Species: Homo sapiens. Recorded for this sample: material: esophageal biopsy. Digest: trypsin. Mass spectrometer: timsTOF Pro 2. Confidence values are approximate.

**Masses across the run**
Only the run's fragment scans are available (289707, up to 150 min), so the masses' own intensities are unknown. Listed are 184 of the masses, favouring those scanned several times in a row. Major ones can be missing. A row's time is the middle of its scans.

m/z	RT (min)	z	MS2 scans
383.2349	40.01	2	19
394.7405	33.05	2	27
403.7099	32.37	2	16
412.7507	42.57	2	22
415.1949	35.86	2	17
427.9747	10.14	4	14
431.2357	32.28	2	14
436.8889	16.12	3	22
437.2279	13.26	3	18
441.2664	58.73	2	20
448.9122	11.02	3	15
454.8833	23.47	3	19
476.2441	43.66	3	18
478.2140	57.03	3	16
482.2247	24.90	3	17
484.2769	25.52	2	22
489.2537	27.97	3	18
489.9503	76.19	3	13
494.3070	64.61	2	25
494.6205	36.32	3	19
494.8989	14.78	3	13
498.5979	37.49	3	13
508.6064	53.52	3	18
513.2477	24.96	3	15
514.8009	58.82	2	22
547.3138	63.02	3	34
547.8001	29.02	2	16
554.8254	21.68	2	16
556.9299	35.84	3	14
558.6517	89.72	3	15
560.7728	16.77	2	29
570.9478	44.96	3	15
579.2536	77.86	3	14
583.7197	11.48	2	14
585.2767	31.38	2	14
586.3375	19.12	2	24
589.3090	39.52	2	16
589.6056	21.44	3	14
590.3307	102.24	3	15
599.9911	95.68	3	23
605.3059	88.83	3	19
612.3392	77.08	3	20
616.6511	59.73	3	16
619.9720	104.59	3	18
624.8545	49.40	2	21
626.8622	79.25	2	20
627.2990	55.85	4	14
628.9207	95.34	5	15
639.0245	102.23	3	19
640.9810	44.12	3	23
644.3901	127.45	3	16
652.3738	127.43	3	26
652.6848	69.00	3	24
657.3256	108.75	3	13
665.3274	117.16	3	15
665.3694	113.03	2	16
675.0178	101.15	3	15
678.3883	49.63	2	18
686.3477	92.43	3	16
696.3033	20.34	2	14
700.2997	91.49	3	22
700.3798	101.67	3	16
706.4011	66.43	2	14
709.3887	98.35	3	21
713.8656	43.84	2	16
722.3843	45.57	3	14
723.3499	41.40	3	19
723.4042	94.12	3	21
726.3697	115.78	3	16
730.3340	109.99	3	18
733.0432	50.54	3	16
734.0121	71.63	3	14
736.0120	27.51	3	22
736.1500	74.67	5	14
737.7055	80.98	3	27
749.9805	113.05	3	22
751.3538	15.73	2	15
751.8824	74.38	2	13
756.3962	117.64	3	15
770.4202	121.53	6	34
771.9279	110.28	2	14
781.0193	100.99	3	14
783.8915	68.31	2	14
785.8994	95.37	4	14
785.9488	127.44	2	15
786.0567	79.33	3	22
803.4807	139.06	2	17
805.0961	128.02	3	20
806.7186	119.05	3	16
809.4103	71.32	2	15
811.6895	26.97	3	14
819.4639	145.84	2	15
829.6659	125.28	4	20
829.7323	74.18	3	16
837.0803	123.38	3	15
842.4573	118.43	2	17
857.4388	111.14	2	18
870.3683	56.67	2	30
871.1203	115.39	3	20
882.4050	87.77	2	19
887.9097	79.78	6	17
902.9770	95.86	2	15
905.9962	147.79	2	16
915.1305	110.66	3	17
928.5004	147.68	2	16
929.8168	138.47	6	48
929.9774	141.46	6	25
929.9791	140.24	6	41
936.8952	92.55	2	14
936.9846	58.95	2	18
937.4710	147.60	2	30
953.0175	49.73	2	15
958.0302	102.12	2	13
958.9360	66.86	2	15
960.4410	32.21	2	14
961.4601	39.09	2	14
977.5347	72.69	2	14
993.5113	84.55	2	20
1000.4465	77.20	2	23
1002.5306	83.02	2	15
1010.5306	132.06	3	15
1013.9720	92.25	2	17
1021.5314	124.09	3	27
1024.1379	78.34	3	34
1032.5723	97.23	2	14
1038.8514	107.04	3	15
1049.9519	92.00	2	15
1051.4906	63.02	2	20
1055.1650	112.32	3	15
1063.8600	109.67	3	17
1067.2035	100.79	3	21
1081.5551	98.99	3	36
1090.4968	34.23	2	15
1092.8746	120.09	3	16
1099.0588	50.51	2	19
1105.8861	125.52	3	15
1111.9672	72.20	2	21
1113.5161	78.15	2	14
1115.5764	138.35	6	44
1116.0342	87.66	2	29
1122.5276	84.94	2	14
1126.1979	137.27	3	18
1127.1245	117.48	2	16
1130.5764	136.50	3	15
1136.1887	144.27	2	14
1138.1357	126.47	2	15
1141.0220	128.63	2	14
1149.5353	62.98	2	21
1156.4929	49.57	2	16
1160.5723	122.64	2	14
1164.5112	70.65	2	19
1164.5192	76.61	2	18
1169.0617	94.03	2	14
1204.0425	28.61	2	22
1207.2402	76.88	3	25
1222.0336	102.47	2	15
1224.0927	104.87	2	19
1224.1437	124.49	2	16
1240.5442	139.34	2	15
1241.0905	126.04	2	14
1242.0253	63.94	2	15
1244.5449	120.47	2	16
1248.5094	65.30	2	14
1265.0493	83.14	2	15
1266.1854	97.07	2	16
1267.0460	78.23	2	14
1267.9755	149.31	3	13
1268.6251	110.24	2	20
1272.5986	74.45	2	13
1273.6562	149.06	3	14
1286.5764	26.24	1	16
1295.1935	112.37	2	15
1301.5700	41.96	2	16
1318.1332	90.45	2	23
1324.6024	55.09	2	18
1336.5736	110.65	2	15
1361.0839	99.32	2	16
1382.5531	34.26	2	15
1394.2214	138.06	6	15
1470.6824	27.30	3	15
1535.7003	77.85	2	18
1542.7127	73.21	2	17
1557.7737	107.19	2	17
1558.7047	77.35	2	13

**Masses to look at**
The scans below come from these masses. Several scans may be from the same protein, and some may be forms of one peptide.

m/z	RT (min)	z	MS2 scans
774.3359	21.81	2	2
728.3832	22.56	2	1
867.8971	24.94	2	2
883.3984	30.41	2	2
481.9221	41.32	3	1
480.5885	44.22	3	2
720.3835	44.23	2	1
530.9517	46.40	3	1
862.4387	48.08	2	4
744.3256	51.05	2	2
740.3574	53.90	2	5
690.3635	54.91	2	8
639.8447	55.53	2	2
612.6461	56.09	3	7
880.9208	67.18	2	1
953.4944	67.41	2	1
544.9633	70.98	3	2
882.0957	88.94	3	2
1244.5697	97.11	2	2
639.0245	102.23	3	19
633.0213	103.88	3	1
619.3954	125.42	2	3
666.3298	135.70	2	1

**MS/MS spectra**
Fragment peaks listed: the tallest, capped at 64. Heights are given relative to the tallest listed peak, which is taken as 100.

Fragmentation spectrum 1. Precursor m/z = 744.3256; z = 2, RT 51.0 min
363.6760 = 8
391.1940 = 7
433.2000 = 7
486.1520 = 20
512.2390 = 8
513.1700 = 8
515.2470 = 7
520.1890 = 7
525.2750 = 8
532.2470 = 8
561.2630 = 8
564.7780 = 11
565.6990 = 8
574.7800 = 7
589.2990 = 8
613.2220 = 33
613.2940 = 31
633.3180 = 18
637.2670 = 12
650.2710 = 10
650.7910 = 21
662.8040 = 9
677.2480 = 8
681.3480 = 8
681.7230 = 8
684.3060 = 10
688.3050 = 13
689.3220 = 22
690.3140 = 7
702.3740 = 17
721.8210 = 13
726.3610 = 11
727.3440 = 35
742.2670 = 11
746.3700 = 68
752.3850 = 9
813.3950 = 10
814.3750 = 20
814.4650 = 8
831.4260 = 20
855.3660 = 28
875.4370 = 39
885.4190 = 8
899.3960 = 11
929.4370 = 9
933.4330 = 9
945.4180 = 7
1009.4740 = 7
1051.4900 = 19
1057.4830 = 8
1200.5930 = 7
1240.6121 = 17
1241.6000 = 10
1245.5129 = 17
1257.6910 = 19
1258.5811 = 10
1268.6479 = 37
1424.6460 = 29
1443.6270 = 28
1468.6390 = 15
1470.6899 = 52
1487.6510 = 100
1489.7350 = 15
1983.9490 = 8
Ranking: no reliable match

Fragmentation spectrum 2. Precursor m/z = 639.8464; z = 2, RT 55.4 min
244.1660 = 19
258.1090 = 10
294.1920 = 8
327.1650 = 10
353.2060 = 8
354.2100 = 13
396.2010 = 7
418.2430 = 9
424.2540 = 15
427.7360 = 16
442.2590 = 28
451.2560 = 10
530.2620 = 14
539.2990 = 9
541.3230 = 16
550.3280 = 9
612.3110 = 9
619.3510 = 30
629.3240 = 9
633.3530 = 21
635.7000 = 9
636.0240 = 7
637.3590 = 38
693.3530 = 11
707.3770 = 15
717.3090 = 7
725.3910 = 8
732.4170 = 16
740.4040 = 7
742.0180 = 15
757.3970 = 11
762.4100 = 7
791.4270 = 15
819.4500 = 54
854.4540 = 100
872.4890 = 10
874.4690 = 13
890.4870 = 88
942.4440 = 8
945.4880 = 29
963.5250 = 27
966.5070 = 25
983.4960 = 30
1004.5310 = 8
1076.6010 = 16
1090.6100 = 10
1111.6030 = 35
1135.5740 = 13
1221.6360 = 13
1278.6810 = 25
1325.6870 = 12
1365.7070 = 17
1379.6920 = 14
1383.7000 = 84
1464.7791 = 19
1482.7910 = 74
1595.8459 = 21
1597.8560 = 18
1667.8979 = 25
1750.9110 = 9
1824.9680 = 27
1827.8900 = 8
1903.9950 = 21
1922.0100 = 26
Ranking:
1) STSLASVSQLASK [strong, 90%]
From: CDKN2A-interacting protein (CDKN2AIP, Q9NXV6)
Identified fragments: b3-H2O = 258.11, y6 = 633.35, y7 = 732.42, y8 = 819.45, y9-H2O = 872.49, y9 = 890.49, y11 = 1090.61, precursor = 1278.68

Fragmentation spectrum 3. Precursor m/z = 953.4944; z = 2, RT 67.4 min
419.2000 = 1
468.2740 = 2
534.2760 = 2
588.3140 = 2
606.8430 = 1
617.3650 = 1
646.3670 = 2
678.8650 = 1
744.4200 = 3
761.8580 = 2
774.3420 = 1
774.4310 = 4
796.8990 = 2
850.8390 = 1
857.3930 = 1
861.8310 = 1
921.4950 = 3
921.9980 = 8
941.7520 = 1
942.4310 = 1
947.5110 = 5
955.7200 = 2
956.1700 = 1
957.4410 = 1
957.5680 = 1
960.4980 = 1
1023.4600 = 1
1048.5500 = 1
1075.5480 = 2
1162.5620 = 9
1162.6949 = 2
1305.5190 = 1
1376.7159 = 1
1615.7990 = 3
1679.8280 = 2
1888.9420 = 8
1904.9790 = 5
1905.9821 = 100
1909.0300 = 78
Ranking:
1) LLSAM[+15.9949]LVSEGDLTEQKR [strong, 90%]
From: Sister chromatid cohesion protein PDS5 homolog A (PDS5A, Q29RF7)
Identified fragments: y12-H2O²⁺ = 678.87, b7 = 744.42, y14²⁺ = 796.90, precursor-CH4SO²⁺ = 921.50, b9 = 960.50, y9 = 1075.55, y10 = 1162.56, y15 = 1679.83, precursor = 1905.98

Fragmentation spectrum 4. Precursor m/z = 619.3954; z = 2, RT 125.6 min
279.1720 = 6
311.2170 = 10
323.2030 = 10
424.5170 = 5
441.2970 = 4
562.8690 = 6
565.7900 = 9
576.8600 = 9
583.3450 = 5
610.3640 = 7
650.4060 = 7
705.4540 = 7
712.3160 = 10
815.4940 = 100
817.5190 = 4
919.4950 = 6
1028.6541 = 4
Ranking:
1) LVLPYVRHLK [weak, 60%]
From: AT-rich interactive domain-containing protein 5A (ARID5A, Q03989), if the peptide is right
Identified fragments: y6 = 815.49

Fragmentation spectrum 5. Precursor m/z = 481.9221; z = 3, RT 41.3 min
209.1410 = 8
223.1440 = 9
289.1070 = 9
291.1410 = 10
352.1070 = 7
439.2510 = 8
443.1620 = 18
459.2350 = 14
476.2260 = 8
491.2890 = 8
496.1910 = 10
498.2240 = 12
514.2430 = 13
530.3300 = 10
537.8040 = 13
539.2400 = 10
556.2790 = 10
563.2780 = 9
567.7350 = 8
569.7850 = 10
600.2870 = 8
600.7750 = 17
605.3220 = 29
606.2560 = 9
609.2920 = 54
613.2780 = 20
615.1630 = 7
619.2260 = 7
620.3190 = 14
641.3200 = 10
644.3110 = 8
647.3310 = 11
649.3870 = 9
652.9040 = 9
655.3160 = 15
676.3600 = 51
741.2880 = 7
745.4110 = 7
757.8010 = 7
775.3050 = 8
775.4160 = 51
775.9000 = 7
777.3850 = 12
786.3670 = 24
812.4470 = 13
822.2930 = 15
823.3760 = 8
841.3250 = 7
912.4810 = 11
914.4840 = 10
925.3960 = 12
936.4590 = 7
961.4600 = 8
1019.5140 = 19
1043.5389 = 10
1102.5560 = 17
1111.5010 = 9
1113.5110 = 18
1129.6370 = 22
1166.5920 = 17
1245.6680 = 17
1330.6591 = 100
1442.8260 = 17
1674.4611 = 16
Ranking:
1) ILDW[+3.9949]HVANTDKK [strong, 90%]
From: Transaldolase (TALDO1, P37837)
Identified fragments: DW[+3.9949]H internal = 443.16, y4 = 491.29, y10-H2O²⁺ = 600.29, y10-NH3²⁺ = 600.78, y5 = 605.32, y10²⁺ = 609.29, y6 = 676.36, y7 = 775.42, y8 = 912.48, b8-NH3 = 936.46, y9 = 1102.56, y11 = 1330.66

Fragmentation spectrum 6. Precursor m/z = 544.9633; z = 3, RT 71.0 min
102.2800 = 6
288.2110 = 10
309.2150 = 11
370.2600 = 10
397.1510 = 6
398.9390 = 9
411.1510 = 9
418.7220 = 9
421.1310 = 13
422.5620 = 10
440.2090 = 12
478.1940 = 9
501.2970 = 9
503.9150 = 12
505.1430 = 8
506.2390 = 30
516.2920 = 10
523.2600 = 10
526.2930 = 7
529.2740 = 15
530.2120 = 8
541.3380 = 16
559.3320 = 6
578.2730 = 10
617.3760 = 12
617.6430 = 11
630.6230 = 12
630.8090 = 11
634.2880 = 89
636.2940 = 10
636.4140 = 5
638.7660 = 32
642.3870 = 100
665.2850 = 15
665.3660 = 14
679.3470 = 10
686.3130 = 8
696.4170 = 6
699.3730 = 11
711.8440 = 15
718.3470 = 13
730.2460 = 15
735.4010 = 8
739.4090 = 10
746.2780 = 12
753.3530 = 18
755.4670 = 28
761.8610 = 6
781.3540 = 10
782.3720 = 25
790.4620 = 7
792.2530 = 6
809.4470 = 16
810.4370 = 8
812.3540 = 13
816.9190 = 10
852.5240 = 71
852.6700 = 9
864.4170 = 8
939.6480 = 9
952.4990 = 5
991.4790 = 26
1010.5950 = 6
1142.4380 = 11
Ranking:
1) RFSDQFPLPLKER [very strong, 99%]
From: Transportin-1 (TNPO1, Q92973)
Identified fragments: b4 = 506.24, b5 = 634.29, y5 = 642.39, b11²⁺ = 665.37, y6 = 755.47, b6 = 781.35, y7 = 852.52, b8 = 991.48

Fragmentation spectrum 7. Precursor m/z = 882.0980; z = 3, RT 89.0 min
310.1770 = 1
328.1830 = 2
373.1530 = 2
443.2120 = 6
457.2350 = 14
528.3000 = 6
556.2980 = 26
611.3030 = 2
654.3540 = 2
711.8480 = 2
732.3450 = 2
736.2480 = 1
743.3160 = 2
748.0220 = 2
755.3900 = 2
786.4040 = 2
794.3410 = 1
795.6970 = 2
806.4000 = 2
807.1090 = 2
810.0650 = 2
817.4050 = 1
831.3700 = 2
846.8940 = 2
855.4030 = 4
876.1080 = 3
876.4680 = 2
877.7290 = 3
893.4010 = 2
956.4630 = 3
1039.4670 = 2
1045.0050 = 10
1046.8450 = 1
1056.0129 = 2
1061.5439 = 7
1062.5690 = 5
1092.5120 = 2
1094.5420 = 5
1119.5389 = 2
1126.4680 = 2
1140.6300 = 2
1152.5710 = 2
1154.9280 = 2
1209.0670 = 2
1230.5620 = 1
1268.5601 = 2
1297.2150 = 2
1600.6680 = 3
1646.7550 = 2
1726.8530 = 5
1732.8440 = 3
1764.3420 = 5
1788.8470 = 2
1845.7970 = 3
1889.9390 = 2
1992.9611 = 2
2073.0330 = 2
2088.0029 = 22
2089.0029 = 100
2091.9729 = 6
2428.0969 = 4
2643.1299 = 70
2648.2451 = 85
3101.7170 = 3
Ranking:
1) LDLDVPDSGPPVFAPSNHVSEAQPR [strong, 90%]
From: Pleckstrin homology domain-containing family O member 2 (PLEKHO2, Q8TD55)
Identified fragments: LDV internal = 328.18, DLDV internal = 443.21, b4 = 457.24, a5 = 528.30, b5 = 556.30, y11²⁺ = 611.30, y13-NH3²⁺ = 711.85, y7 = 786.40, b8 = 855.40, precursor-H2O³⁺ = 876.11, y20²⁺ = 1045.01, y21²⁺ = 1094.54, y16 = 1732.84, y20 = 2089.00

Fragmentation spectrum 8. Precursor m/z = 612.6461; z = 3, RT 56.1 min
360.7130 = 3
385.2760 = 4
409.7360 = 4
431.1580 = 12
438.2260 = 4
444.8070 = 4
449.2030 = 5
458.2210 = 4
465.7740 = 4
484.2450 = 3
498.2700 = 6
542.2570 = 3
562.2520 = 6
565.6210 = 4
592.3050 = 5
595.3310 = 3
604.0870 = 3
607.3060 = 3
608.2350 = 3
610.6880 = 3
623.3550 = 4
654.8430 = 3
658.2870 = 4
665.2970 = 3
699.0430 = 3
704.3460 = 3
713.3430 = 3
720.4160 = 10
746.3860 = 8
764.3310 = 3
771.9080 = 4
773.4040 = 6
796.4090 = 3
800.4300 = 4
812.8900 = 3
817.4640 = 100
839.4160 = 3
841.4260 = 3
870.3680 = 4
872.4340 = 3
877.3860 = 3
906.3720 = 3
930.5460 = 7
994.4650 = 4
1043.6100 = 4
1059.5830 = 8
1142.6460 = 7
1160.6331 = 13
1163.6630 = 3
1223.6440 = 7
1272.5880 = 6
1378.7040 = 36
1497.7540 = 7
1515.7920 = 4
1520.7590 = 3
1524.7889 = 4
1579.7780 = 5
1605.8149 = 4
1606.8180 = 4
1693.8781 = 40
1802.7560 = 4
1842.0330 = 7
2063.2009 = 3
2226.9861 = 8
Ranking:
1) AASDIAM[+15.9949]TELPPTHPIR [very strong, 99%]
From: 14-3-3 protein epsilon (YWHAE, P62258)
Identified fragments: y6²⁺ = 360.71, b5 = 458.22, y8²⁺ = 465.77, y5 = 623.36, b7-H2O = 658.29, b8-CH4SO = 713.34, y6 = 720.42, y13²⁺ = 746.39, y7-NH3 = 800.43, y7 = 817.46, b9 = 906.37, y8 = 930.55, y9 = 1059.58, y10-H2O = 1142.65, y10 = 1160.63, y12 = 1378.70, y14 = 1606.82, y15 = 1693.88

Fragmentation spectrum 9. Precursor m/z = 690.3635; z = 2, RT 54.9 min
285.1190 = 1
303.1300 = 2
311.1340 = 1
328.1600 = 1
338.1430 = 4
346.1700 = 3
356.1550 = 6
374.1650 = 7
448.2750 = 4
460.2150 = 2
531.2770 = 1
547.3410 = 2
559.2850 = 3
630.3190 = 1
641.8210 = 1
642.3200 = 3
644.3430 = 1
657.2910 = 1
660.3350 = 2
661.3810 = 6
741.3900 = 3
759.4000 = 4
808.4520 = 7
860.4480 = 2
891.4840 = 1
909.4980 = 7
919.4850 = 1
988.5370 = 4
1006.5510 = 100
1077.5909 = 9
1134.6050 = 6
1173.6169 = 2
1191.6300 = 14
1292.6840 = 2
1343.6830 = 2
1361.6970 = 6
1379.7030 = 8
Ranking:
1) STGGAPTFNVTVTK [very strong, 99%]
From: Profilin-1 (PFN1, P07737)
Identified fragments: b4-H2O = 285.12, b4 = 303.13, a5 = 346.17, b5-H2O = 356.16, b5 = 374.17, y4 = 448.28, PTFN internal = 460.22, y5 = 547.34, PTFNV internal = 559.29, PTFNVT internal = 660.34, y6 = 661.38, y7 = 808.45, y8-H2O = 891.48, y8 = 909.50, y9-H2O = 988.54, y9 = 1006.55, y10 = 1077.59, y11 = 1134.61, y12-H2O = 1173.62, y12 = 1191.63, y13 = 1292.68, precursor = 1379.70

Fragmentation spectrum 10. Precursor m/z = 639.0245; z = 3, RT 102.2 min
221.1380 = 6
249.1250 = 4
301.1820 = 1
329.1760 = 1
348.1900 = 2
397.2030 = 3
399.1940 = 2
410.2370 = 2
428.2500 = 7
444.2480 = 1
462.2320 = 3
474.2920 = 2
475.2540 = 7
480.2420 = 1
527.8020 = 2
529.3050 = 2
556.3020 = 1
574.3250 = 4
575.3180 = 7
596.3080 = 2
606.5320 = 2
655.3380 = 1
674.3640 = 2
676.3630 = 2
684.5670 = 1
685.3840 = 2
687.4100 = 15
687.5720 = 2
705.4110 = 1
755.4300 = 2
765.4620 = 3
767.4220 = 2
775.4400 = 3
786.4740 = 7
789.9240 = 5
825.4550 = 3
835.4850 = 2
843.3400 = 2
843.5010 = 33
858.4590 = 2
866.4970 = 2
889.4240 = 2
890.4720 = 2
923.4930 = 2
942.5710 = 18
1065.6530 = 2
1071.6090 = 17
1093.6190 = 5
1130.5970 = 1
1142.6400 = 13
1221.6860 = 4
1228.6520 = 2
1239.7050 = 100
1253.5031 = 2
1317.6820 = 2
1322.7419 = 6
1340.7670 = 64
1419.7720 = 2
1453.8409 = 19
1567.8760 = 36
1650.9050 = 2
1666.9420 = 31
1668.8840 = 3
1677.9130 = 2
Ranking:
1) TFVNITPAEVGVLVGKDR [very strong, 99%]
From: Profilin-1 (PFN1, P07737)
Identified fragments: b2 = 249.13, b3 = 348.19, VNIT internal = 428.25, b4 = 462.23, y4 = 475.25, y10-NH3²⁺ = 527.80, y5 = 574.33, b5 = 575.32, b6 = 676.36, y6 = 687.41, y15-H2O²⁺ = 775.44, y7 = 786.47, y16-NH3²⁺ = 825.46, y8 = 843.50, y9 = 942.57, y10 = 1071.61, y11 = 1142.64, y12-H2O = 1221.69, b12 = 1228.65, y12 = 1239.71, y13-H2O = 1322.74, y13 = 1340.77, y14 = 1453.84, y15 = 1567.88, y16 = 1666.94

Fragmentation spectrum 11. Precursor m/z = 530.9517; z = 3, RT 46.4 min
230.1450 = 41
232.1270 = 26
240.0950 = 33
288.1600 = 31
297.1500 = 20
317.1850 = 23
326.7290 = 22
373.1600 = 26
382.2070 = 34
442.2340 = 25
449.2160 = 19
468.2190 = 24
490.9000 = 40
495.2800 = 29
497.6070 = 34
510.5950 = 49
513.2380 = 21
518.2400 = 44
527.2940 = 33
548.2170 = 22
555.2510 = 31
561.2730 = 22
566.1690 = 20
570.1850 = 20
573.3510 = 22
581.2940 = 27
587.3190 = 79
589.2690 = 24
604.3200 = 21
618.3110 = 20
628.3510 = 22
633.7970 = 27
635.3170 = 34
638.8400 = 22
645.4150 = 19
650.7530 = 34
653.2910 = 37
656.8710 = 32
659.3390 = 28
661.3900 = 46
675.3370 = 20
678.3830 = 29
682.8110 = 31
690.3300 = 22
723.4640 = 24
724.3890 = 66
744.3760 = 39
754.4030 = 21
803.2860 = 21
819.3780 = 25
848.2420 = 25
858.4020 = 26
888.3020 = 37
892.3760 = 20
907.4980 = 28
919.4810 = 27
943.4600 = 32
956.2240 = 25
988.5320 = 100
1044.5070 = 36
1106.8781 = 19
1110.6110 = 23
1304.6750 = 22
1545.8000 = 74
Ranking: unassigned

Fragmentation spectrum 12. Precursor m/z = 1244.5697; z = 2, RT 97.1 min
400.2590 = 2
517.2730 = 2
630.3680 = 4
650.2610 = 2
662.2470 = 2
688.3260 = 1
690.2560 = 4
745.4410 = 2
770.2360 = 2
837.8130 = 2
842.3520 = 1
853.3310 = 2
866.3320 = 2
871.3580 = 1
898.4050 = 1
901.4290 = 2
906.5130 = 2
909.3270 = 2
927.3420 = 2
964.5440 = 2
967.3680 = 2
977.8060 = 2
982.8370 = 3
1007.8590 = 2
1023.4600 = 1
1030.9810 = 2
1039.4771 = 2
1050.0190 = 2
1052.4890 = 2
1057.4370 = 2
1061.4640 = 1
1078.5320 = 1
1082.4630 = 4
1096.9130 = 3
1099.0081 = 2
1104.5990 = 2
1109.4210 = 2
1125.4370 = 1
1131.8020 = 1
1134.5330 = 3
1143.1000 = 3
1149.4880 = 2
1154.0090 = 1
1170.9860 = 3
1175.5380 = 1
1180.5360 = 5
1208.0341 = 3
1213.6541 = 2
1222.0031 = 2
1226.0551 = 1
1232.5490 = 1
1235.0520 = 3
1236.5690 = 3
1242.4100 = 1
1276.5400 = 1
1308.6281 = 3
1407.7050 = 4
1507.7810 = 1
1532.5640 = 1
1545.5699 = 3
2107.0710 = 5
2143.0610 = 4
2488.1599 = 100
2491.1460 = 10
Ranking:
1) GYPNEEYEVVTEDGYILEVNR [moderate, 65%]
From: Gastric triacylglycerol lipase (LIPF, P07098), if the peptide is right
Identified fragments: y4 = 517.27, y5 = 630.37, b7 = 853.33, y7 = 906.51, y9 = 1078.53, y19²⁺ = 1134.53, b10 = 1180.54, y11 = 1308.63, y12 = 1407.71

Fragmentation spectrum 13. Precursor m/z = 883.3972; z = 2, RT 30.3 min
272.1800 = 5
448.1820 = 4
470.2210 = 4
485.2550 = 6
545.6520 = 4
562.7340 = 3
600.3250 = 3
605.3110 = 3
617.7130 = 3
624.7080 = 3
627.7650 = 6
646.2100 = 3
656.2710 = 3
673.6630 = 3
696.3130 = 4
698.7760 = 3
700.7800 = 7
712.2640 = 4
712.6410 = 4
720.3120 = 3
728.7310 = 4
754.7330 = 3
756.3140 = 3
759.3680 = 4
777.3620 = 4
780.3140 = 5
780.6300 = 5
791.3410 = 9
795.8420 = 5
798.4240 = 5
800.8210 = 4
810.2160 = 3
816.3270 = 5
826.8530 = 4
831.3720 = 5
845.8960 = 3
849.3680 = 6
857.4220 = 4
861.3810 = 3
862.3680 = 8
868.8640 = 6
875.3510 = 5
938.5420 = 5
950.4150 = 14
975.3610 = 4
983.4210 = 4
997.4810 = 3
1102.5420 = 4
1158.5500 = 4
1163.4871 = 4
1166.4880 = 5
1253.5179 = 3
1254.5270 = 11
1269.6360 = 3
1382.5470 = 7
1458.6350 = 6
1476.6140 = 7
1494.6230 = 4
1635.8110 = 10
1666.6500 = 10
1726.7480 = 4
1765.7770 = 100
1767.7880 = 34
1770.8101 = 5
Ranking:
1) LAAQESSETEDM[+15.9949]SVPR [very strong, 99%]
From: WASH complex subunit 2A (WASHC2A, Q641Q2)
Identified fragments: y5 = 605.31, y14²⁺ = 791.34, y15²⁺ = 826.85, y7-H2O = 831.37, y7 = 849.37, y8 = 950.42, y10 = 1166.49, y11 = 1253.52, y12 = 1382.55, b14-H2O = 1476.61, b14 = 1494.62, precursor = 1765.78

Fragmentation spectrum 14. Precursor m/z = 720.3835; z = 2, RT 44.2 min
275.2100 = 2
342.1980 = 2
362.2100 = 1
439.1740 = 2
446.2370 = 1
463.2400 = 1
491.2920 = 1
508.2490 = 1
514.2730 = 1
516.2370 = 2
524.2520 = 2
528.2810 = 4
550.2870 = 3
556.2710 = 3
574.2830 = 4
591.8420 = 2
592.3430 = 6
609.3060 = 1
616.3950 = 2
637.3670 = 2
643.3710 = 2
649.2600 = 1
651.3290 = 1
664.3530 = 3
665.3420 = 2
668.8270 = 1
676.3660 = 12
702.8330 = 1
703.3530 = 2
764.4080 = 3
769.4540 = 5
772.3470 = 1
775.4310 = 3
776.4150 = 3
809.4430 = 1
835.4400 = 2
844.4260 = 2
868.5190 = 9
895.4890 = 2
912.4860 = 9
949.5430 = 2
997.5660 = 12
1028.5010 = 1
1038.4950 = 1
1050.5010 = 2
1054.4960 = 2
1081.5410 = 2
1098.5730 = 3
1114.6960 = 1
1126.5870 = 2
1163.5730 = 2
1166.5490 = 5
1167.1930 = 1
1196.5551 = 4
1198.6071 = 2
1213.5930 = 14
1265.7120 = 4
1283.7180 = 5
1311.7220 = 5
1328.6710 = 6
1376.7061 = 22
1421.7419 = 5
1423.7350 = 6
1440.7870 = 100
Against scan 5, the neutral mass is about 3.99 Da lighter. Recurring here: scan 5's y4, y6, y7 and y8. Shifted by that mass: scan 5's y9 to 1098.57.
Ranking:
1) ILDWHVANTDKK [very strong, 99%]
From: Transaldolase (TALDO1, P37837)
Identified fragments: y2 = 275.21, b3 = 342.20, DWH internal = 439.17, y4 = 491.29, b4 = 528.28, b10-H2O²⁺ = 574.28, b5 = 665.34, y6 = 676.37, b6 = 764.41, y7 = 775.43, b7 = 835.44, y8 = 912.49, y9-NH3 = 1081.54, y9 = 1098.57, y10-NH3 = 1196.56, y10 = 1213.59

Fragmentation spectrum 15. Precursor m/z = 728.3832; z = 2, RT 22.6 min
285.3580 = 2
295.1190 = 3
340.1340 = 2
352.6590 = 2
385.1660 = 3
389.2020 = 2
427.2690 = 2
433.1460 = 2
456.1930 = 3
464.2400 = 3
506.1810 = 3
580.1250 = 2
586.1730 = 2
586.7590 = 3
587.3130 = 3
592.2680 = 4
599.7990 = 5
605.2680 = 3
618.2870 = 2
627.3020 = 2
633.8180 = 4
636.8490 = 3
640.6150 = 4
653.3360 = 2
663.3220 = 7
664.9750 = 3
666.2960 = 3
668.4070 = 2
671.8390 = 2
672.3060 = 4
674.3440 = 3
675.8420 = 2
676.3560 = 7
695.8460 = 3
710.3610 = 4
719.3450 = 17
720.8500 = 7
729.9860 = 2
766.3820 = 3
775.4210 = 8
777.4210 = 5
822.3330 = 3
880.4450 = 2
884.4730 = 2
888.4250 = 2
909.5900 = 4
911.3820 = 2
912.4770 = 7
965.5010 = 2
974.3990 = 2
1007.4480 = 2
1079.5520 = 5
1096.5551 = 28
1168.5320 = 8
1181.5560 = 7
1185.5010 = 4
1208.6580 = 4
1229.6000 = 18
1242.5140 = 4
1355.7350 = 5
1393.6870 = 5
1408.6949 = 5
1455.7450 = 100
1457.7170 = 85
Compared with scan 14, the neutral mass is about 16.00 Da heavier. Shared peaks include that scan's y6, y7 and y8. Moved by the same mass: scan 14's y10 to 1229.60.
Ranking:
1) ILDW[+15.9949]HVANTDKK [moderate, 75%]
From: Transaldolase (TALDO1, P37837), if the peptide is right
Identified fragments: y5-H2O = 587.31, b5-H2O = 663.32, y11²⁺ = 671.84, y6 = 676.36, y7 = 775.42, y8 = 912.48, b8 = 965.50, y9-H2O = 1096.56, b10 = 1181.56, y10 = 1229.60, precursor = 1455.75

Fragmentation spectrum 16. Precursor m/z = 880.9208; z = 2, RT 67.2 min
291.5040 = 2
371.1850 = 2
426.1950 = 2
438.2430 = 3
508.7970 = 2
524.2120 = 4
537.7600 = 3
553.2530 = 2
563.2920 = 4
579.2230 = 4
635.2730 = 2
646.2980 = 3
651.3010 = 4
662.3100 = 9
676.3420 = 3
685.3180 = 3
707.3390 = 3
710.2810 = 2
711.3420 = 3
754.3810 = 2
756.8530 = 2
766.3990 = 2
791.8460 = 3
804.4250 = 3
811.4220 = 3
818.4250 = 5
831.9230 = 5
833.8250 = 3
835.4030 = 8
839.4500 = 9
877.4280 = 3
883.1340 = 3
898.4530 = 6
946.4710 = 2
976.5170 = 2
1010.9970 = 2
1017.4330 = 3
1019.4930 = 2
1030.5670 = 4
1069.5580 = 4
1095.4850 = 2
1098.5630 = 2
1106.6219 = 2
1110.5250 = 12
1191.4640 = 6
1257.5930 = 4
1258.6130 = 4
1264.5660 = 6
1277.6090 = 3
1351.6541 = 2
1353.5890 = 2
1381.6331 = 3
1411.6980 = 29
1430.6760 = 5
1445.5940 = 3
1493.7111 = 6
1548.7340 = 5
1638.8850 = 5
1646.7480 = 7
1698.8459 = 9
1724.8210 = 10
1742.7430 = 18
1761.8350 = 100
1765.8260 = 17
Ranking:
1) FTTPGFPDSPYPAHAR [strong, 90%]
From: Suppressor of tumorigenicity 14 protein (ST14, Q9Y5Y6)
Identified fragments: b6 = 651.30, y14²⁺ = 756.85, y7 = 811.42, y8 = 898.45, y10 = 1110.53, y11 = 1257.59, y13 = 1411.70

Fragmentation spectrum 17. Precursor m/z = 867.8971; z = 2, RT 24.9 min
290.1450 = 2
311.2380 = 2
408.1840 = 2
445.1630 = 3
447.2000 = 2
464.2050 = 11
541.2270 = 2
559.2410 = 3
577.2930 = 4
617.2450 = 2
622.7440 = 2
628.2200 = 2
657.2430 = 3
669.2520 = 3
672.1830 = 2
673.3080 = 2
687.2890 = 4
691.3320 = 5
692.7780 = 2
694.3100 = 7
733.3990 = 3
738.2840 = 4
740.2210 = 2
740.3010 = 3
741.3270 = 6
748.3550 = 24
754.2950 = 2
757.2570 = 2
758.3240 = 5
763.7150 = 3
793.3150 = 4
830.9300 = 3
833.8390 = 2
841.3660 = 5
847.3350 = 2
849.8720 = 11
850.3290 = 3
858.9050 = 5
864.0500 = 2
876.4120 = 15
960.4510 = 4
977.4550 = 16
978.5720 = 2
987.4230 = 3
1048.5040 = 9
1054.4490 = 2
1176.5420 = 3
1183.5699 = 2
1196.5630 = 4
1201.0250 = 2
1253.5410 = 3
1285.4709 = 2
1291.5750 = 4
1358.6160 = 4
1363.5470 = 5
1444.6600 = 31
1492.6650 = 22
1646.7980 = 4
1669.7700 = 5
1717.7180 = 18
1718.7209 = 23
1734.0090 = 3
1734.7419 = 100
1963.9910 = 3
Ranking:
1) EINSDQATQGNISSDR [very strong, 99%]
From: Sister chromatid cohesion protein PDS5 homolog A (PDS5A, Q29RF7)
Identified fragments: y2 = 290.15, NSDQ internal = 445.16, y4 = 464.21, b5-H2O = 541.23, b5 = 559.24, y5 = 577.29, b6 = 687.29, y6 = 691.33, y7 = 748.36, b7 = 758.32, b8-H2O = 841.37, precursor-H2O²⁺ = 858.91, y8 = 876.41, y9-NH3 = 960.45, y9 = 977.46, b9 = 987.42, y10 = 1048.50, y11 = 1176.54, y12 = 1291.58, b13 = 1358.62, y14 = 1492.67

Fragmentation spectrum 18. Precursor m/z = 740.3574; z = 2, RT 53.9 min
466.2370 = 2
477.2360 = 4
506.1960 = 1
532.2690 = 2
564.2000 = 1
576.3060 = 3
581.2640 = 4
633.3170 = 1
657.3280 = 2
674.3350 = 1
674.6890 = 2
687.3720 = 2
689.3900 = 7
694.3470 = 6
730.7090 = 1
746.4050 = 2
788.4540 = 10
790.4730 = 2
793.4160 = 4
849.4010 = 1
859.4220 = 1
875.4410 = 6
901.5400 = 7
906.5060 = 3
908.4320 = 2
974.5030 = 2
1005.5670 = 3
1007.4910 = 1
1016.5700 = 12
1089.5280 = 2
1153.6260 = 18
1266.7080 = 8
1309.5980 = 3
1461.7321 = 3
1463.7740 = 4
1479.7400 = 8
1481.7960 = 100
Ranking:
1) VAGM[+31.9898]DVELTVEER [weak, 40%]
From: 14-3-3 protein epsilon (YWHAE, P62258), if the peptide is right
Identified fragments: b5 = 506.20, y4 = 532.27, y5 = 633.32, y6 = 746.41, y7 = 875.44, y8 = 974.50, y9 = 1089.53, y11 = 1309.60

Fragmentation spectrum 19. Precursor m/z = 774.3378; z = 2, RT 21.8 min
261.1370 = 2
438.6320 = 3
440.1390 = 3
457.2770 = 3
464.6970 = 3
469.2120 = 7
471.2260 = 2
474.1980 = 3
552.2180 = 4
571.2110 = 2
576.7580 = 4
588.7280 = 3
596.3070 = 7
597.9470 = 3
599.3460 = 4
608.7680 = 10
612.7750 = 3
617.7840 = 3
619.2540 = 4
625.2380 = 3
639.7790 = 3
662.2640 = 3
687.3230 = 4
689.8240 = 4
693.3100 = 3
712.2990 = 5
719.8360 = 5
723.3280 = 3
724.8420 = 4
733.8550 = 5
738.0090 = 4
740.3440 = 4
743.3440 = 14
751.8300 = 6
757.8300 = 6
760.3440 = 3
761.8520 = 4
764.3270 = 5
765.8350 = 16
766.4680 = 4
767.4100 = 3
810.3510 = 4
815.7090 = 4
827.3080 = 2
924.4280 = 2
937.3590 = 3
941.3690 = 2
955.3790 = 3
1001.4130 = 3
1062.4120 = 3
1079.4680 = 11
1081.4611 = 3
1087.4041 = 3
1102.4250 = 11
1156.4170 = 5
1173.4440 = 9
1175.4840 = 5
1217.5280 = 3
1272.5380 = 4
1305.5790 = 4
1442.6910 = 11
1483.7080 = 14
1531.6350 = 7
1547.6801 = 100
Ranking:
1) W[+31.9898]LHNEDQM[+15.9949]AVEK [strong, 90%]
From: Transaldolase (TALDO1, P37837)
Identified fragments: b3 = 469.21, y10²⁺ = 608.77, b5 = 712.30, precursor-NH3²⁺ = 765.84, b7 = 955.38, y9 = 1079.47, b8 = 1102.43, b9-NH3 = 1156.42, b9 = 1173.44, b10 = 1272.54, precursor = 1547.68

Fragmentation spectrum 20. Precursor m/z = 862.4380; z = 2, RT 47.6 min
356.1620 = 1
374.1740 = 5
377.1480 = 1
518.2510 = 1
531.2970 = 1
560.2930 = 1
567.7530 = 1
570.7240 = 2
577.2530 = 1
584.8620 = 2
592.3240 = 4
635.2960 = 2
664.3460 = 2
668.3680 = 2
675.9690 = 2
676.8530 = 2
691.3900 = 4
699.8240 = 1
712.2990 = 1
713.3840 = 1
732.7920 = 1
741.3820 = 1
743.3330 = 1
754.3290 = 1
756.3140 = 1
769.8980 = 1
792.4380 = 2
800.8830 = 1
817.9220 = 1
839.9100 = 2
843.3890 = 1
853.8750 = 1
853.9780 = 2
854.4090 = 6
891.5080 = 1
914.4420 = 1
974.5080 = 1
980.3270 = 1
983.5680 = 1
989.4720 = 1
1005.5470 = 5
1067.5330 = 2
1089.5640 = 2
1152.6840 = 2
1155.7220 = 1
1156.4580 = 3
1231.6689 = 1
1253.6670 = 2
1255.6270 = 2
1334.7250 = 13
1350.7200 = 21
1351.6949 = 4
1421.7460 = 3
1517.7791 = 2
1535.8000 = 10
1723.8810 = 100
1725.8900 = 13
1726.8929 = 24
Compared with scan 9, the neutral mass is about 344.15 Da heavier. Shifted by that mass: that scan's y4 to 792.44 (y7 here), y5 to 891.51 (y8 here), y6 to 1005.55 (y9 here), y8 to 1253.67 (y11 here), y9 to 1350.72 (y12 here).
Ranking:
1) STGGAPTFNVTVTKTDK [very strong, 99%]
From: Profilin-1 (PFN1, P07737)
Identified fragments: b5-H2O = 356.16, y5 = 592.32, y6 = 691.39, y7 = 792.44, y8 = 891.51, b10-H2O = 914.44, y9 = 1005.55, y11 = 1253.67, y12 = 1350.72, y13 = 1421.75, y15-H2O = 1517.78, y15 = 1535.80, precursor = 1723.88

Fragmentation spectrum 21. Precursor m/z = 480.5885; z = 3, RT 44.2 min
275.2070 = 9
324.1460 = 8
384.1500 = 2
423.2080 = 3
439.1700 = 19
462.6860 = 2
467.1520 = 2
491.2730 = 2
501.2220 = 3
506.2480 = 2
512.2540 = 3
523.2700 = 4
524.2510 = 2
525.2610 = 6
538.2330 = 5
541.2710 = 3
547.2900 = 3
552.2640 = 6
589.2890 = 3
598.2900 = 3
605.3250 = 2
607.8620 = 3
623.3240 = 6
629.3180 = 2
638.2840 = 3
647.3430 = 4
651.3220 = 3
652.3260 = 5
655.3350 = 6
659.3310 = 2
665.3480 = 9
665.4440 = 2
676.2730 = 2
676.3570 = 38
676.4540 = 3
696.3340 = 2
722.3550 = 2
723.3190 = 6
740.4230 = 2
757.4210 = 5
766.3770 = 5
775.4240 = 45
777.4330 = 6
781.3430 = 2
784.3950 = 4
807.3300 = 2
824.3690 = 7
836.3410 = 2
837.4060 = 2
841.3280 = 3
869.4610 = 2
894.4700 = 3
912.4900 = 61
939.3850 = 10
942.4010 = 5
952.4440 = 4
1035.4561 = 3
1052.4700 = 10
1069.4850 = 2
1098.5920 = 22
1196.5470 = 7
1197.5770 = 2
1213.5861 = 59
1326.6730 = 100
The same neutral mass as scan 14, in a different charge state and at about the same time. Recurring here: scan 14's b5, y2, y6, y7, y8 and y10.
Ranking:
1) ILDWHVANTDKK [very strong, 99%]
From: Transaldolase (TALDO1, P37837)
Identified fragments: y2 = 275.21, WH internal = 324.15, DWH internal = 439.17, y4 = 491.27, y9-NH3²⁺ = 541.27, y10-H2O²⁺ = 598.29, y5 = 605.33, b11²⁺ = 647.34, y11-NH3²⁺ = 655.34, y6-NH3 = 659.33, b5 = 665.35, y6 = 676.36, y7-H2O = 757.42, y7 = 775.42, y8-H2O = 894.47, y8 = 912.49, y10-NH3 = 1196.55, y10 = 1213.59, y11 = 1326.67

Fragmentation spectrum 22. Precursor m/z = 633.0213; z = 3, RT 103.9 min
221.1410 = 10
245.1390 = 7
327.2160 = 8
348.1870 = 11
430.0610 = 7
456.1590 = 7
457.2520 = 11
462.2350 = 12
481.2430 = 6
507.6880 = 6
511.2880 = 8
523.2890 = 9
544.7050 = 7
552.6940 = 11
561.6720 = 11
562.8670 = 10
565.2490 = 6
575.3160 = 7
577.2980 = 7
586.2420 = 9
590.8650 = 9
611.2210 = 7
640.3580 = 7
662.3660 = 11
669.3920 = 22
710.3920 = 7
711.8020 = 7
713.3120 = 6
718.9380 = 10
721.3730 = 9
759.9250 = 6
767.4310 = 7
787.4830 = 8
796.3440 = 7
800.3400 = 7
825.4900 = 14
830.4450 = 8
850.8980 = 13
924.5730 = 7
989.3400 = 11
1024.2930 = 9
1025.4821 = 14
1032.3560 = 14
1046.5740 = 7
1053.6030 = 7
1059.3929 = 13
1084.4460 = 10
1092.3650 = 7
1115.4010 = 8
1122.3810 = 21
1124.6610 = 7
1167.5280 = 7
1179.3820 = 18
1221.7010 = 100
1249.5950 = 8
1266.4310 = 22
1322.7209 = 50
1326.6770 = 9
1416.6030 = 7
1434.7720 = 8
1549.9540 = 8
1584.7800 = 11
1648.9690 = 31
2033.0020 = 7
Relative to scan 10, this peptide measures about 18.01 Da lighter. The peaks in common include scan 10's b3, b4 and b5. Shifted by that mass: that scan's y4 to 457.25, y6 to 669.39, y8 to 825.49, y9 to 924.57, y10 to 1053.60.
Ranking:
1) TFVNITPAEVGVLVGKD[-18.0106]R [strong, 85%]
From: Profilin-1 (PFN1, P07737)
Identified fragments: b3 = 348.19, y4 = 457.25, b4 = 462.24, b5 = 575.32, y6 = 669.39, y8 = 825.49, y9 = 924.57, y10 = 1053.60, y11 = 1124.66, y12 = 1221.70, y13 = 1322.72, y16 = 1648.97

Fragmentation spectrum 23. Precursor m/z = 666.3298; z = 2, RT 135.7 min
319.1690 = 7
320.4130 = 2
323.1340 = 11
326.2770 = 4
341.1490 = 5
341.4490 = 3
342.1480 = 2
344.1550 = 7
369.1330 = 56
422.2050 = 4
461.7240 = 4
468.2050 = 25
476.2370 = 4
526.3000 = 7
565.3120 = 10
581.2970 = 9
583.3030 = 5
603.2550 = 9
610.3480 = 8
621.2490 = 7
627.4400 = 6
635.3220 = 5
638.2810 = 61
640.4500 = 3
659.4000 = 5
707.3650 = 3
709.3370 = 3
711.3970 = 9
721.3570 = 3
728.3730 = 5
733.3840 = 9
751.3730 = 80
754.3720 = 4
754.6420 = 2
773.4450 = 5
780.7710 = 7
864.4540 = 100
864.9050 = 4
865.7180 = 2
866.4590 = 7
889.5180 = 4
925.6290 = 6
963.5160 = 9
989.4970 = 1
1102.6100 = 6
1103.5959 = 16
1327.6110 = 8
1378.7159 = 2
Ranking: no confident match

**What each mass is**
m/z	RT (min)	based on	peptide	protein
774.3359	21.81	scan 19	W[+31.9898]LHNEDQM[+15.9949]AVEK	TALDO1
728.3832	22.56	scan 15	ILDW[+15.9949]HVANTDKK (uncertain)	TALDO1, if the peptide is right
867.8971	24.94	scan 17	EINSDQATQGNISSDR	PDS5A
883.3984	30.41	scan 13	LAAQESSETEDM[+15.9949]SVPR	WASHC2A
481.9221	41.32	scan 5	ILDW[+3.9949]HVANTDKK	TALDO1
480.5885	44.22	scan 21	ILDWHVANTDKK	TALDO1
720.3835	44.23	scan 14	ILDWHVANTDKK	TALDO1
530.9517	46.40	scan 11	unlabelled	-
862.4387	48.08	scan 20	STGGAPTFNVTVTKTDK	PFN1
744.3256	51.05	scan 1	unlabelled	-
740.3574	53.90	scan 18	VAGM[+31.9898]DVELTVEER (only a guess)	YWHAE, if the peptide is right
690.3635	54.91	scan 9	STGGAPTFNVTVTK	PFN1
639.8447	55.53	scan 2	STSLASVSQLASK	CDKN2AIP
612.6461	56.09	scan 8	AASDIAM[+15.9949]TELPPTHPIR	YWHAE
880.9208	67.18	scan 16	FTTPGFPDSPYPAHAR	ST14
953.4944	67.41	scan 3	LLSAM[+15.9949]LVSEGDLTEQKR	PDS5A
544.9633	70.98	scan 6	RFSDQFPLPLKER	TNPO1
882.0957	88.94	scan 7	LDLDVPDSGPPVFAPSNHVSEAQPR	PLEKHO2
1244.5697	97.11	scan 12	GYPNEEYEVVTEDGYILEVNR (uncertain)	LIPF, if the peptide is right
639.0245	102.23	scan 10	TFVNITPAEVGVLVGKDR	PFN1
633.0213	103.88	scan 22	TFVNITPAEVGVLVGKD[-18.0106]R	PFN1
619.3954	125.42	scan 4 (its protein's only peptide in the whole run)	LVLPYVRHLK (uncertain)	ARID5A, if the peptide is right (rests on one peptide)
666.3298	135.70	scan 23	unlabelled	-

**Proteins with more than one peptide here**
- Scans 3 and 17: 2 peptides of Sister chromatid cohesion protein PDS5 homolog A (PDS5A, Q29RF7). These scans cover residues 863-879 and 1220-1235 of its 1337 residues.
- Scans 5, 14, 19 and 21: 2 peptides of Transaldolase (TALDO1, P37837). These scans cover residues 193-204 and 296-307 of its 337 residues. Scan 15 may belong here too.
- Scans 9, 10, 20 and 22: 3 peptides of Profilin-1 (PFN1, P07737). These scans cover residues 39-56 and 92-108 of its 140 residues.